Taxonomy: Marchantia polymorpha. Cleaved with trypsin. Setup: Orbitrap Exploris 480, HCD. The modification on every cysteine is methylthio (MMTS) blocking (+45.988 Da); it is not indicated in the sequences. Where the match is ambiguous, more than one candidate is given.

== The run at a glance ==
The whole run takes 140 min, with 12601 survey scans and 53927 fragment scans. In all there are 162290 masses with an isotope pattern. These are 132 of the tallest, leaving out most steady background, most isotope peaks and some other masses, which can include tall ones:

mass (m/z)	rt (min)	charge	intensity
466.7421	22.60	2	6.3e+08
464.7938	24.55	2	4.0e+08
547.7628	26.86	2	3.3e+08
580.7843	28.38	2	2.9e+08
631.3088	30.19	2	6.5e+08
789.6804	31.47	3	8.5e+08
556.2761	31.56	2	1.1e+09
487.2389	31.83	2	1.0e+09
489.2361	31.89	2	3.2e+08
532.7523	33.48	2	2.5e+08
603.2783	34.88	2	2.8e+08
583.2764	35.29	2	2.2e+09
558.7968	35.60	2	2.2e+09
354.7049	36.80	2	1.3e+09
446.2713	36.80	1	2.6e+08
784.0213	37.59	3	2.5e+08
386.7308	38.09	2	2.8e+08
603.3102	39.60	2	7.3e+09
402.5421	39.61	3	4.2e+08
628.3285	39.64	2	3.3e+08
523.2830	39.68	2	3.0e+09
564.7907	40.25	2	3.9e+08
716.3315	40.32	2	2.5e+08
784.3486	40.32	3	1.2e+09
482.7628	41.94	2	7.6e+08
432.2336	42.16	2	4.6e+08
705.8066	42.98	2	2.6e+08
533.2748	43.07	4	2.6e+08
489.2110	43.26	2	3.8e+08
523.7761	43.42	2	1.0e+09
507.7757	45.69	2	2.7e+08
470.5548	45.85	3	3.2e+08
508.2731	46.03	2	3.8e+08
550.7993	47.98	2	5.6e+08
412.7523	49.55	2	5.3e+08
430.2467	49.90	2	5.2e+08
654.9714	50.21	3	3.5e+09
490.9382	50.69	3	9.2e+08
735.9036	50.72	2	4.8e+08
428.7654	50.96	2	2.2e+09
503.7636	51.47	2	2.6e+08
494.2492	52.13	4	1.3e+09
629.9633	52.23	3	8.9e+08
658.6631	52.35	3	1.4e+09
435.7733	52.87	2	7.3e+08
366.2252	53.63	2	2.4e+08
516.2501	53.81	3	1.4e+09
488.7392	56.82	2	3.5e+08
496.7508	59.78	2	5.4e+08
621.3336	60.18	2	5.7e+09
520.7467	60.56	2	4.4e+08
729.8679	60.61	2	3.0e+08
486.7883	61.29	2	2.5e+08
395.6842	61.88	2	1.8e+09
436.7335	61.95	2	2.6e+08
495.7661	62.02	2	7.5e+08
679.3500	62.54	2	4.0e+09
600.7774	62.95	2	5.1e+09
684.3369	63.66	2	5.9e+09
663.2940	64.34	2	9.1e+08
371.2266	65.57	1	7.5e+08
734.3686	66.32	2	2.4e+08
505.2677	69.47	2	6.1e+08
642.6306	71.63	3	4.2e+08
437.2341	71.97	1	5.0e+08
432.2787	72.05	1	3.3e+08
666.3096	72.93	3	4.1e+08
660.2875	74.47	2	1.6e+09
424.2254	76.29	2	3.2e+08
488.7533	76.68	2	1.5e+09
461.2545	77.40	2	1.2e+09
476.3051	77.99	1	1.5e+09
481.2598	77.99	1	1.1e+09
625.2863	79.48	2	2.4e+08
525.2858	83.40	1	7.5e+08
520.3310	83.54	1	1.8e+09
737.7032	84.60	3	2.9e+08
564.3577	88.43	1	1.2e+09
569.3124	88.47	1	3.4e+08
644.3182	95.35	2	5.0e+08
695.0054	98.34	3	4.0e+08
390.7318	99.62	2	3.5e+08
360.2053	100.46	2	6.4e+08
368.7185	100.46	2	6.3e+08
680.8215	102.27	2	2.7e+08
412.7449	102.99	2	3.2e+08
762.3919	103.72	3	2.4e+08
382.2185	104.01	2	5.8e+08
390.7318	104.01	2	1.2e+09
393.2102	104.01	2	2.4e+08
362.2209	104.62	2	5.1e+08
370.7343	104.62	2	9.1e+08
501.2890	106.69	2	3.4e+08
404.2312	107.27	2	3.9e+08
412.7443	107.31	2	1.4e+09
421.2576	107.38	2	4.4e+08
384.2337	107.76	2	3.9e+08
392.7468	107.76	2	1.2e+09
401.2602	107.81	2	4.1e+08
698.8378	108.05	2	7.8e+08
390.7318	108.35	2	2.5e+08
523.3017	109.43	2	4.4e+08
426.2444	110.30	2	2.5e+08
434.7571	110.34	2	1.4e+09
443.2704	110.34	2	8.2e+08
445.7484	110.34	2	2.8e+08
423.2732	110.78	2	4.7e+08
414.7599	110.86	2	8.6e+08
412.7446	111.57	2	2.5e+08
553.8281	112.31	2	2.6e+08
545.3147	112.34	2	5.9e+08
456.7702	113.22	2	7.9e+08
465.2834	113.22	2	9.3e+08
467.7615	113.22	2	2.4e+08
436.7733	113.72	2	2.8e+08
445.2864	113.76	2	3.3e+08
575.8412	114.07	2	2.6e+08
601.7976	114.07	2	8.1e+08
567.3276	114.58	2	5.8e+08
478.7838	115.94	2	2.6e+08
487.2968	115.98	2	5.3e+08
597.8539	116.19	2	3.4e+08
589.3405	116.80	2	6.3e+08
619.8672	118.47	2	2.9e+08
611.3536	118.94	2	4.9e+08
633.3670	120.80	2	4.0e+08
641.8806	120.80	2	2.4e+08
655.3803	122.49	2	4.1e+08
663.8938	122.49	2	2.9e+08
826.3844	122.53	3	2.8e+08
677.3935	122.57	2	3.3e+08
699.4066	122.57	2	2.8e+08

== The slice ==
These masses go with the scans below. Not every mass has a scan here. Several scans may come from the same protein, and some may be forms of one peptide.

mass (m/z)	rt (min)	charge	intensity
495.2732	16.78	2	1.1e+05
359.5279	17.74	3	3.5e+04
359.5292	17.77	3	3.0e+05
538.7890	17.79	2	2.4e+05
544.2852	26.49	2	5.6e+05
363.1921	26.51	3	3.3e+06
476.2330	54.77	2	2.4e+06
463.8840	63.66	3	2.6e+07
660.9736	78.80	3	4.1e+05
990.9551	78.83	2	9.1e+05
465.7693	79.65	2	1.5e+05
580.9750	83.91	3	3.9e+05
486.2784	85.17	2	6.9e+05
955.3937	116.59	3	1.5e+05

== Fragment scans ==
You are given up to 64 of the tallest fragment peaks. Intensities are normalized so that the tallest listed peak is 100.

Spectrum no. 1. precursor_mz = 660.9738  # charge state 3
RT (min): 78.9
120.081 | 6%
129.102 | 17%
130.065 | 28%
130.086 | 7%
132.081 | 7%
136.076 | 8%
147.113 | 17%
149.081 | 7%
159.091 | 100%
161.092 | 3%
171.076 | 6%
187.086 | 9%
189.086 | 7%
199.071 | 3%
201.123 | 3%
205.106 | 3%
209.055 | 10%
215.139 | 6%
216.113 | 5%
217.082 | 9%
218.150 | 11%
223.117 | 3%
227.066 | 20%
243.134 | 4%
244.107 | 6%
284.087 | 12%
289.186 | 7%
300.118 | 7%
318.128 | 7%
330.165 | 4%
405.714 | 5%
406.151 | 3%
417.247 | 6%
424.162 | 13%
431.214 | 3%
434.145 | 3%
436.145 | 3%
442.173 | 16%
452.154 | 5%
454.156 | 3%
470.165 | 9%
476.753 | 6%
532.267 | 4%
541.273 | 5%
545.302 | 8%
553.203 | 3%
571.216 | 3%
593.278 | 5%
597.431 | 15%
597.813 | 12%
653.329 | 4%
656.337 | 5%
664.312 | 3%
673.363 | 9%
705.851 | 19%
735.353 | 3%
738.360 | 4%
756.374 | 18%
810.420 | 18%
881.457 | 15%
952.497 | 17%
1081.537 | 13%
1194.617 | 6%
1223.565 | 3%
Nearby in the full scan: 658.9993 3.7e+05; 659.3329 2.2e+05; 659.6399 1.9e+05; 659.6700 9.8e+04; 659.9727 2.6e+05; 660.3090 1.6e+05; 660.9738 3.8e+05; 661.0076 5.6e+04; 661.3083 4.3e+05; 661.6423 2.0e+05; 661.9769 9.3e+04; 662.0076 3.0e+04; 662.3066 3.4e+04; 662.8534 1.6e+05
Possible sequences:
- EN[Ammonia-loss]GWTSELEAAHQQGAAAK [likely]
Annotation: y1 (147.113), y2 (218.150), y3 (289.186), y5 (417.247), y6 (545.302), y7 (673.363), y8 (810.420), y8++ (405.714), y9 (881.457), y10 (952.497), y10++ (476.753), y11 (1081.537), y11++ (541.273), y12 (1194.617), y12++ (597.813), y14++ (705.851), y15++ (756.374), b2 (227.066), b3 (284.087), b4 (470.165), b5 (571.216), y1-H2O (129.102), y1-NH3 (130.086), y2-NH3 (201.123), y7-NH3 (656.337), y11-H2O++ (532.267), y13-H2O++ (653.329), b2-H2O (209.055), b4-H2O (452.154), b5-H2O (553.203), a2 (199.071), a4 (442.173), internal-TS-CO (161.092), internal-TS-H2O (171.076), internal-TS (189.086), internal-EL-CO (215.139), internal-GW-CO (216.113), internal-SE (217.082), internal-EL (243.134), internal-GW (244.107), internal-TSE-H2O (300.118), internal-TSE (318.128), internal-SEL (330.165), internal-TSEL (431.214), Imm-W (159.091)

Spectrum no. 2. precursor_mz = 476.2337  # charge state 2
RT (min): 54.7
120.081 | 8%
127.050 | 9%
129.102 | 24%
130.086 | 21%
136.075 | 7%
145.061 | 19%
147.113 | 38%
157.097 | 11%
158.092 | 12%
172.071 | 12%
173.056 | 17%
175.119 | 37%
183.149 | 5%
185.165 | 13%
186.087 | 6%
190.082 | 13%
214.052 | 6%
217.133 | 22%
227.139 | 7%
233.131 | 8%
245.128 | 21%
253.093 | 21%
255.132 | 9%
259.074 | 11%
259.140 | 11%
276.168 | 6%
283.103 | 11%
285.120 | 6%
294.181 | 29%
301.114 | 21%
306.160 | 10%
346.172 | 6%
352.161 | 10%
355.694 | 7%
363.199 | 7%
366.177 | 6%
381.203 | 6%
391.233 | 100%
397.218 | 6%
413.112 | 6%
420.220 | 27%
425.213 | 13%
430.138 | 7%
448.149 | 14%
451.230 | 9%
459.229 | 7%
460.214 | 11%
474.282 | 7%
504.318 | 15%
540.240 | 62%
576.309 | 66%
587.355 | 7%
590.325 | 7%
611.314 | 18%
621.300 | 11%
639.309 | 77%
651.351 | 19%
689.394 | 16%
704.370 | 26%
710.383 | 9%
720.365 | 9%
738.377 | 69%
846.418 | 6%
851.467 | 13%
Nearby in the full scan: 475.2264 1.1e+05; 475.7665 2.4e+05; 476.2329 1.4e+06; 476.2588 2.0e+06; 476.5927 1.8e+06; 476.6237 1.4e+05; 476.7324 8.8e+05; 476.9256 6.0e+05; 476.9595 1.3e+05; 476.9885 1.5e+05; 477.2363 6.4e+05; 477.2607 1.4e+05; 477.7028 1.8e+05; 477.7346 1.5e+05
Possible sequences:
- DGQM[Oxidation]IPFK [near certain]
Annotation: y1 (147.113), y2 (294.181), y3 (391.233), y4 (504.318), y5 (651.351), b2 (173.056), b3 (301.114), b4 (448.149), y1-H2O (129.102), y1-NH3 (130.086), y5-CH4SO (587.355), b3-H2O (283.103), b4-H2O (430.138), a2 (145.061), Imm-F (120.081)
Likely also present: SSIHDVVLVGGSTR (3+), giving y1 (175.119), y2 (276.168), y3 (363.199), y4 (420.220), b4 (425.213), b5 (540.240), y6 (576.309), b6 (639.309), y7 (689.394), b7 (738.377), b8 (851.467)

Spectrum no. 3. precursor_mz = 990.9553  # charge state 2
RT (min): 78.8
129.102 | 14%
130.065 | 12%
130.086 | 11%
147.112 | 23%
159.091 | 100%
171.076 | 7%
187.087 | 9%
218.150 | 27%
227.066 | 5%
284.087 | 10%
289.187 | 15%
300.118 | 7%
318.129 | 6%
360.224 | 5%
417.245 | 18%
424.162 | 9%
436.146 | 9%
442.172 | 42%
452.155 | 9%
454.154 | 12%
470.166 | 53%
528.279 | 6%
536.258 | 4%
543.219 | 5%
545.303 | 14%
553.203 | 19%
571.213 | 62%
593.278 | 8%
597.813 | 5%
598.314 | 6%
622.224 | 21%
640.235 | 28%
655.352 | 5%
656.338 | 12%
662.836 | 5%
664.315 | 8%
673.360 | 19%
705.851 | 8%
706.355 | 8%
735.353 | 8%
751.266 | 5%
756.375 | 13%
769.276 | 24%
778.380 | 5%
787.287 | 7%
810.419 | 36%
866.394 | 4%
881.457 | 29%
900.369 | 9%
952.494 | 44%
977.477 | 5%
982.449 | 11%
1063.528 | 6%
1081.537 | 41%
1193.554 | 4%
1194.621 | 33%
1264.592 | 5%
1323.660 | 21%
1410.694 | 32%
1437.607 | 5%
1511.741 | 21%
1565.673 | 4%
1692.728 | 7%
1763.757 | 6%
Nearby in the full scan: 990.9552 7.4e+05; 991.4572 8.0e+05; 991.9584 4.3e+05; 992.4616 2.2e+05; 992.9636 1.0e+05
Possible sequences:
- EN[Ammonia-loss]GWTSELEAAHQQGAAAK [likely]
Annotation: y1 (147.112), y2 (218.150), y3 (289.187), y4 (360.224), y5 (417.245), y6 (545.303), y7 (673.360), y8 (810.419), y9 (881.457), y10 (952.494), y11 (1081.537), y12 (1194.621), y12++ (597.813), y13 (1323.660), y14 (1410.694), y14++ (705.851), y15 (1511.741), y15++ (756.375), b2 (227.066), b3 (284.087), b4 (470.166), b5 (571.213), b7 (787.287), b8 (900.369), b16 (1692.728), b17 (1763.757), y1-H2O (129.102), y1-NH3 (130.086), y6-NH3 (528.279), y7-NH3 (656.338), y11-H2O (1063.528), b4-H2O (452.155), b5-H2O (553.203), b6-H2O (640.235), b7-H2O (769.276), a4 (442.172), a5 (543.219), precursor-NH3++ (982.449), internal-TSE-H2O (300.118), internal-TSE (318.129), Imm-W (159.091), y12++ M+1 (598.314), y14++ M+1 (706.355)

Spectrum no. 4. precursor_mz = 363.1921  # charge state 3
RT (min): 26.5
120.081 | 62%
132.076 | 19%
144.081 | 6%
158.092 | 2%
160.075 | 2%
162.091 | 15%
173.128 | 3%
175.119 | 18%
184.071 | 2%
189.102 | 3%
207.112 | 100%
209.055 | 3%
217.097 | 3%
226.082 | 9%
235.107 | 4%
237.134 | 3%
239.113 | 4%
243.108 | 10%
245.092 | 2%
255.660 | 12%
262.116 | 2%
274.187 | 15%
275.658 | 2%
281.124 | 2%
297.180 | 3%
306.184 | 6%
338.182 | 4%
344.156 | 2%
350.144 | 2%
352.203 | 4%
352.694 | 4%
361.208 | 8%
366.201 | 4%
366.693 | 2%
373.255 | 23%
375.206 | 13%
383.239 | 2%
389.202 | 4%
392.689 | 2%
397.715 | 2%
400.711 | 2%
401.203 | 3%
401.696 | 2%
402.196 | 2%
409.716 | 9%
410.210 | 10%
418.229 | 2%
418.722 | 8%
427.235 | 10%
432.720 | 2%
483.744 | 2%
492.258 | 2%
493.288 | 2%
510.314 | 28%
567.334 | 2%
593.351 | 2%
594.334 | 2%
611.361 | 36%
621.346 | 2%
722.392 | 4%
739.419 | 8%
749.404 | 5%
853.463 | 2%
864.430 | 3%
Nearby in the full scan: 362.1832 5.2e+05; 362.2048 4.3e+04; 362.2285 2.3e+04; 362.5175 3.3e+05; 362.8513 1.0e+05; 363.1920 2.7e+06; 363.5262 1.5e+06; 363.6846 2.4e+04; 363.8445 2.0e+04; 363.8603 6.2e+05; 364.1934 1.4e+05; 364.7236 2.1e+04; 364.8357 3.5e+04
Possible sequences:
- SFNQTHVVR [near certain]
Annotation: y1 (175.119), y2 (274.187), y3 (373.255), y4 (510.314), y4++ (255.660), y5 (611.361), y5++ (306.184), y6 (739.419), y7 (853.463), y7++ (427.235), b2 (235.107), y1-NH3 (158.092), y4-NH3 (493.288), y5-H2O (593.351), y5-NH3 (594.334), y5-H2O++ (297.180), y6-NH3 (722.392), y6-H2O++ (361.208), y7-H2O++ (418.229), y7-NH3++ (418.722), y8-NH3++ (492.258), b2-H2O (217.097), a2 (207.112), internal-HV (237.134), internal-TH (239.113), internal-NQ (243.108), internal-FN (262.116), internal-THV (338.182), internal-NQT (344.156), Imm-F (120.081)

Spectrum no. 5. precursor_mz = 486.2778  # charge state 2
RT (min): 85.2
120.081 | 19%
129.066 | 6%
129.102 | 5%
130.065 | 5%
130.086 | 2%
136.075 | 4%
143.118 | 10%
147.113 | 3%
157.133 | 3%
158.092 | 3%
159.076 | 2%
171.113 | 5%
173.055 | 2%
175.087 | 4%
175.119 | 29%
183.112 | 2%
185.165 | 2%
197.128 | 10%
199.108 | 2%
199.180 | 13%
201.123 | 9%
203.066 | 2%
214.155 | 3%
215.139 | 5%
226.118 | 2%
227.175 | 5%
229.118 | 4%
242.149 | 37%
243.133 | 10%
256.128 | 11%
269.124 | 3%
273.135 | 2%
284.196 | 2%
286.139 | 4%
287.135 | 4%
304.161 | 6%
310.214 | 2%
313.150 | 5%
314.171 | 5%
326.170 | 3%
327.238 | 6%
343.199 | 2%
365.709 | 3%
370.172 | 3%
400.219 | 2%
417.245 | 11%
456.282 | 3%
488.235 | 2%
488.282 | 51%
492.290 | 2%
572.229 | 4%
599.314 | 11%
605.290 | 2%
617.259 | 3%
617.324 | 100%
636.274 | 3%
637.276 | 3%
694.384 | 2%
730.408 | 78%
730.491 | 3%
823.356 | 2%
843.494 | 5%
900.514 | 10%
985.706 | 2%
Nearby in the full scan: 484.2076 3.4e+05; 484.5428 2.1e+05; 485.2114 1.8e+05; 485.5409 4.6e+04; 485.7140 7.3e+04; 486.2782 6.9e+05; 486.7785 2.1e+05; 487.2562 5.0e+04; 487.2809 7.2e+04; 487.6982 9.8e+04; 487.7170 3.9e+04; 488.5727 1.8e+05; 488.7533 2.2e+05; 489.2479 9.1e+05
Possible sequences:
- AGLLEALER [near certain]
Annotation: y1 (175.119), y2 (304.161), y3 (417.245), y4 (488.282), y5 (617.324), y6 (730.408), y6++ (365.709), y7 (843.494), y8 (900.514), b2 (129.066), b3 (242.149), y1-NH3 (158.092), y2-NH3 (287.135), y3-NH3 (400.219), y5-H2O (599.314), a3 (214.155), internal-GL-CO (143.118), internal-GL (171.113), internal-LL-CO (199.180), internal-LE-CO (215.139), internal-LL (227.175), internal-LE (243.133), internal-GLL (284.196), internal-LEA (314.171)

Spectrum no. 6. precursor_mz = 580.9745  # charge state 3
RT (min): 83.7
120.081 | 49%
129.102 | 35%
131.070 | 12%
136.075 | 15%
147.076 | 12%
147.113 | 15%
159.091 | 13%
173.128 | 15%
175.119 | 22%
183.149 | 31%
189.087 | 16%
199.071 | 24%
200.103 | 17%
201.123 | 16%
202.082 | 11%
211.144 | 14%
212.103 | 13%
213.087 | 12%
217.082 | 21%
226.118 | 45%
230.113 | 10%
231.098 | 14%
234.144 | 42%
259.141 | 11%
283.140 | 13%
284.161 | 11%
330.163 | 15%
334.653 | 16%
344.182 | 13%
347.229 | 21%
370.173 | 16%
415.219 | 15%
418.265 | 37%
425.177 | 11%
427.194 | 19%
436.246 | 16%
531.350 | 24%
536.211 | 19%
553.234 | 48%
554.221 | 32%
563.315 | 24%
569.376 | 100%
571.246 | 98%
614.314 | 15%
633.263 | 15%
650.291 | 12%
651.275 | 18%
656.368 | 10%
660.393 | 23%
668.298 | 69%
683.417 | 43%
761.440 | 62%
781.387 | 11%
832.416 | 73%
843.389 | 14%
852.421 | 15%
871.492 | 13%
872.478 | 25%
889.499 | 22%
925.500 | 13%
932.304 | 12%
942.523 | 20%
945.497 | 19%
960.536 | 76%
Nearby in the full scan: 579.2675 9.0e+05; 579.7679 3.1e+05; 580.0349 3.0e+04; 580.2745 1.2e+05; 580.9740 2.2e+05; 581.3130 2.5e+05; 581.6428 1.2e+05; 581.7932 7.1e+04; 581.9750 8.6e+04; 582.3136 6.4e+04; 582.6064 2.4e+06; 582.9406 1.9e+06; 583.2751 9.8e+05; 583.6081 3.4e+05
Possible sequences:
- SGPQSNPLAQTELALSK [near certain]
Annotation: y1 (147.113), y2 (234.144), y3 (347.229), y4 (418.265), y5 (531.350), y6 (660.393), y7 (761.440), y8 (889.499), y9 (960.536), b4 (370.173), b6 (571.246), b7 (668.298), b8 (781.387), b9 (852.421), y1-H2O (129.102), y4-NH3++ (201.123), y8-H2O (871.492), y8-NH3 (872.478), y8-H2O++ (436.246), y9-H2O (942.523), b6-H2O (553.234), b6-NH3 (554.221), b7-H2O (650.291), b7-NH3 (651.275), internal-PL-CO (183.149), internal-AQ (200.103), internal-SN (202.082), internal-PL (211.144), internal-NP (212.103), internal-TE-H2O (213.087), internal-PQ (226.118), internal-QT (230.113), internal-TE (231.098), internal-GPQ (283.140), internal-TEL (344.182), internal-TELA (415.219), internal-PQSN (427.194)

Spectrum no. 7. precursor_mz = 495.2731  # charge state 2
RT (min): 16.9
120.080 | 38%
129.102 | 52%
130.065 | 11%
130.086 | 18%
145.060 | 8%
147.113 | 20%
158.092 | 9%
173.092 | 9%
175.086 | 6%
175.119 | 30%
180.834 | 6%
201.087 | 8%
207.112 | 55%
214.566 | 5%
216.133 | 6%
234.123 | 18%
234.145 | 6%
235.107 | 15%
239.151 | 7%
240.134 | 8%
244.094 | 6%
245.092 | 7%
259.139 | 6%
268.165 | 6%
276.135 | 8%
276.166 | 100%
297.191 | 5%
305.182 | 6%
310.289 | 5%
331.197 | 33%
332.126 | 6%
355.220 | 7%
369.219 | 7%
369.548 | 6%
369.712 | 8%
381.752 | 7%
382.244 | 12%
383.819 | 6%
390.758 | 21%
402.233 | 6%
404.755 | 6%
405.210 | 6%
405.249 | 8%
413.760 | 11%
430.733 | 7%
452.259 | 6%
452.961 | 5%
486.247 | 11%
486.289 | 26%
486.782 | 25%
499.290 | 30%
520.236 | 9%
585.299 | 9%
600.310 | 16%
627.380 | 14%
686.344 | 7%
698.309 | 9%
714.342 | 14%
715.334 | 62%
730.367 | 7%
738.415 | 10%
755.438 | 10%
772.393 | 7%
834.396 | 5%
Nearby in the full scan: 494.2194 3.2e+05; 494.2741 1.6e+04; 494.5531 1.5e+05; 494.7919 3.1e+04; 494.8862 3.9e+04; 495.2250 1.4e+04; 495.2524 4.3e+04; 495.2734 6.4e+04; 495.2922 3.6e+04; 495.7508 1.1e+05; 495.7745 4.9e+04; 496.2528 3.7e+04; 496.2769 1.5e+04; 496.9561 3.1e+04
Possible sequences:
- SFQKPAPSK [near certain]
Annotation: y1 (147.113), y2 (234.145), y3 (331.197), y4 (402.233), y5 (499.290), y6 (627.380), y7 (755.438), b2 (235.107), y1-H2O (129.102), y1-NH3 (130.086), y2-H2O (216.133), y7-NH3 (738.415), y7-H2O++ (369.219), y7-NH3++ (369.712), a2 (207.112), internal-KPA (297.191), Imm-F (120.080)

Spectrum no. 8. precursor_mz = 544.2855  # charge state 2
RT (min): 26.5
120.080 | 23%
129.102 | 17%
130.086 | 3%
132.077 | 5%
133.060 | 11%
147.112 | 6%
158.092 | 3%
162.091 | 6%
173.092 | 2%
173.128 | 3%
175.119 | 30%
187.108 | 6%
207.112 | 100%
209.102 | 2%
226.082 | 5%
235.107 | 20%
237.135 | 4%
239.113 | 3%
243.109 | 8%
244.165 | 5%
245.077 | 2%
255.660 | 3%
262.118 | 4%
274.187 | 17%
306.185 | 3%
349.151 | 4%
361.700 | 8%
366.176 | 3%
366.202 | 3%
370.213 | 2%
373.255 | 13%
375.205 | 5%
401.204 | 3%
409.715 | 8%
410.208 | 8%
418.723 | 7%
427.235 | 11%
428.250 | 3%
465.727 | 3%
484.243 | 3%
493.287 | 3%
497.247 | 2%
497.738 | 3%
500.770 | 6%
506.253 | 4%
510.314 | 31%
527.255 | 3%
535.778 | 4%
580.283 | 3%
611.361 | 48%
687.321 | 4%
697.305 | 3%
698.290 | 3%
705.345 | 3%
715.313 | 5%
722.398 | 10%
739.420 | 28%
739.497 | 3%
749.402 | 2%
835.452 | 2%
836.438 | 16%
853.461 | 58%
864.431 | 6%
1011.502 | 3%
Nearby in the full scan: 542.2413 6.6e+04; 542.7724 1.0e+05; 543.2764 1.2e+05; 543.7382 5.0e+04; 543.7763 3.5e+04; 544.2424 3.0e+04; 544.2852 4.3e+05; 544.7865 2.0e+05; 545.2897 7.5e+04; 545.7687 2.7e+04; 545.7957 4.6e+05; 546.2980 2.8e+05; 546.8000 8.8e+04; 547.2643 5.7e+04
Same neutral mass as scan 4, in a different charge state and at about the same time. Recurring here: scan 4's y3, y4, y4++, y5, y5++, y6, y7 and y7++.
Possible sequences:
- SFNQTHVVR [near certain]
Annotation: y1 (175.119), y2 (274.187), y3 (373.255), y4 (510.314), y4++ (255.660), y5 (611.361), y5++ (306.185), y6 (739.420), y6++ (370.213), y7 (853.461), y7++ (427.235), y8++ (500.770), b2 (235.107), b3 (349.151), b6 (715.313), y1-NH3 (158.092), y4-NH3 (493.287), y6-NH3 (722.398), y6-NH3++ (361.700), y7-H2O (835.452), y7-NH3 (836.438), y7-NH3++ (418.723), b6-H2O (697.305), b6-NH3 (698.290), a2 (207.112), a6 (687.321), internal-HV (237.135), internal-TH (239.113), internal-NQ (243.109), internal-FN (262.118), Imm-F (120.080)

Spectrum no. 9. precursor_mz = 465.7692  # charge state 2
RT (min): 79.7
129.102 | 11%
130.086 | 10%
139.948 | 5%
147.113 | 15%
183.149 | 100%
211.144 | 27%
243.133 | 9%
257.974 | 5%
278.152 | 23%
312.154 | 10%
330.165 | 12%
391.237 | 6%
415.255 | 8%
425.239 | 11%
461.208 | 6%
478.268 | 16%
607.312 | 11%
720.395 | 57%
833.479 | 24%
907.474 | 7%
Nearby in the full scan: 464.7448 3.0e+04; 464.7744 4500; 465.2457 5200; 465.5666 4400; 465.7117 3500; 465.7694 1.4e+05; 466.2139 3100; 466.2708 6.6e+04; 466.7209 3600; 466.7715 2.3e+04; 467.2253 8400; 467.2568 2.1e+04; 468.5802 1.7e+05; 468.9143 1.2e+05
Possible sequences:
- PILESLMK [near certain]
Annotation: y1 (147.113), y2 (278.152), y3 (391.237), y4 (478.268), y5 (607.312), y6 (720.395), y7 (833.479), b2 (211.144), y1-H2O (129.102), y1-NH3 (130.086), a2 (183.149), internal-LE (243.133), internal-LES-H2O (312.154), internal-LES (330.165), internal-ESLM (461.208)

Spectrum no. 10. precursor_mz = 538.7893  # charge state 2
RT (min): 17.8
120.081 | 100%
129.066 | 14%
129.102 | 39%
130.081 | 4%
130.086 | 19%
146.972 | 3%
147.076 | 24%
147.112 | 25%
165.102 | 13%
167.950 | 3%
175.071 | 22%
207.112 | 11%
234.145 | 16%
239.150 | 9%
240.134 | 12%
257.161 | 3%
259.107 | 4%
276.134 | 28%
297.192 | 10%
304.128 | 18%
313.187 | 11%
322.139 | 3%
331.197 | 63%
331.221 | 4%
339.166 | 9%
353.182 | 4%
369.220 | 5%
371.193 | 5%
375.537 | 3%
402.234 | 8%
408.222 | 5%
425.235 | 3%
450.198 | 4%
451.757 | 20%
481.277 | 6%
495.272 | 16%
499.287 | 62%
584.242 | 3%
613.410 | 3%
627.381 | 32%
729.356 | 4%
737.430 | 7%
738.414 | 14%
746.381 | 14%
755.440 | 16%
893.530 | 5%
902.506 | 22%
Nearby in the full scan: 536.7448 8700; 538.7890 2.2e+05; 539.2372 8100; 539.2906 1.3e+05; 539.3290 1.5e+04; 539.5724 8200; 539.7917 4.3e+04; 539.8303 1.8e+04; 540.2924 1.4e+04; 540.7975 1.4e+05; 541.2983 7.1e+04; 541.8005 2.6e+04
Against scan 7, the neutral mass is about 87.03 Da heavier. The peaks in common include that scan's y1, y2, y3, y4, y5, y6 and y7. Shifted by that mass: that scan's b2 to 322.139 (b3 here).
Possible sequences:
- SSFQKPAPSK [near certain]
Annotation: y1 (147.112), y2 (234.145), y3 (331.197), y4 (402.234), y5 (499.287), y6 (627.381), y7 (755.440), y8 (902.506), y8++ (451.757), y9++ (495.272), b2 (175.071), b3 (322.139), b4 (450.198), b7 (746.381), y1-H2O (129.102), y1-NH3 (130.086), y3-H2O (313.187), y5-H2O (481.277), y7-H2O (737.430), y7-NH3 (738.414), y7-H2O++ (369.220), b3-H2O (304.128), b7-NH3 (729.356), a2 (147.076), internal-QK (257.161), internal-FQ (276.134), internal-KPA (297.192), internal-PAPS (353.182), Imm-F (120.081)

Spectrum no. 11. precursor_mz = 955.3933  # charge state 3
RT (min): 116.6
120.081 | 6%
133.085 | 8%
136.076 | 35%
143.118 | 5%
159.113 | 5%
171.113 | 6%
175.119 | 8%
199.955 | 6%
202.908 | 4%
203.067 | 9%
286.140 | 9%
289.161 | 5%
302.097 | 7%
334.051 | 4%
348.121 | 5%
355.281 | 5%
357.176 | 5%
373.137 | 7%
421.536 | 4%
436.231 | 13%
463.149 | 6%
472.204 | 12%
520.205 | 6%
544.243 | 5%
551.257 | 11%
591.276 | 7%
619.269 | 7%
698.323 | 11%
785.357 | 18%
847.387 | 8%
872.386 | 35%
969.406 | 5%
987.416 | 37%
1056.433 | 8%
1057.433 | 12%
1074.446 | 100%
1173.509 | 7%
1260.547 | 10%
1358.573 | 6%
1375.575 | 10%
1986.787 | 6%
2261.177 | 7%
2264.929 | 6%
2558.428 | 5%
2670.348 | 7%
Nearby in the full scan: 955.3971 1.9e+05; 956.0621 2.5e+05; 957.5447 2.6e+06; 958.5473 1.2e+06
Possible sequences:
- VADADFLDYDSNYDSVSN[Deamidated]SSFDFNR [near certain]
Annotation: y1 (175.119), y2 (289.161), y3 (436.231), y4 (551.257), y5 (698.323), y6 (785.357), y7 (872.386), y8 (987.416), y9 (1074.446), y10 (1173.509), y11 (1260.547), y12 (1375.575), b2 (171.113), b3 (286.140), b4 (357.176), b5 (472.204), b6 (619.269), b8 (847.387), y8-H2O (969.406), y9-H2O (1056.433), a2 (143.118), a6 (591.276), internal-DS (203.067), internal-DAD (302.097), internal-ADAD (373.137), Imm-F (120.081), Imm-Y (136.076)

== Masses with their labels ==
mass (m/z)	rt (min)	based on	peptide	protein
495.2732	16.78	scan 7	SFQKPAPSK	Remorin C-terminal domain-containing protein (A0A2R6WCS5)
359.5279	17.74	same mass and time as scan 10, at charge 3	SSFQKPAPSK	Remorin C-terminal domain-containing protein (A0A2R6WCS5)
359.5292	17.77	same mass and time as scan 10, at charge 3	SSFQKPAPSK	Remorin C-terminal domain-containing protein (A0A2R6WCS5)
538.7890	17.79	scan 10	SSFQKPAPSK	Remorin C-terminal domain-containing protein (A0A2R6WCS5)
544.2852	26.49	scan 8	SFNQTHVVR	Remorin C-terminal domain-containing protein (A0A2R6WCS5)
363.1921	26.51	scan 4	SFNQTHVVR	Remorin C-terminal domain-containing protein (A0A2R6WCS5)
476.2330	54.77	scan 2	DGQM[Oxidation]IPFK	Remorin C-terminal domain-containing protein (A0A2R6WCS5)
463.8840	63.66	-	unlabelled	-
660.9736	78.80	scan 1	EN[Ammonia-loss]GWTSELEAAHQQGAAAK (uncertain)	Remorin C-terminal domain-containing protein (A0A2R6WCS5), if the peptide is right
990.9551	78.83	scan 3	EN[Ammonia-loss]GWTSELEAAHQQGAAAK (uncertain)	Remorin C-terminal domain-containing protein (A0A2R6WCS5), if the peptide is right
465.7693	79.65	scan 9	PILESLMK	Remorin C-terminal domain-containing protein (A0A2R6WCS5)
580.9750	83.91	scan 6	SGPQSNPLAQTELALSK	Remorin C-terminal domain-containing protein (A0A2R6WCS5)
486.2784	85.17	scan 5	AGLLEALER	Remorin C-terminal domain-containing protein (A0A2R6WCS5)
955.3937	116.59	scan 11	VADADFLDYDSNYDSVSN[Deamidated]SSFDFNR	Remorin C-terminal domain-containing protein (A0A2R6WCS5)

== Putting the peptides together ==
- Scans 2, 4, 5, 6, 7, 8, 9, 10 and 11: 8 peptides of Remorin C-terminal domain-containing protein (MARPO_0109s0057, A0A2R6WCS5). These scans cover residues 229-237, 319-326, 332-339, 379-412, 424-433 and 453-469 of its 873 residues. Scans 1 and 3 may belong here too.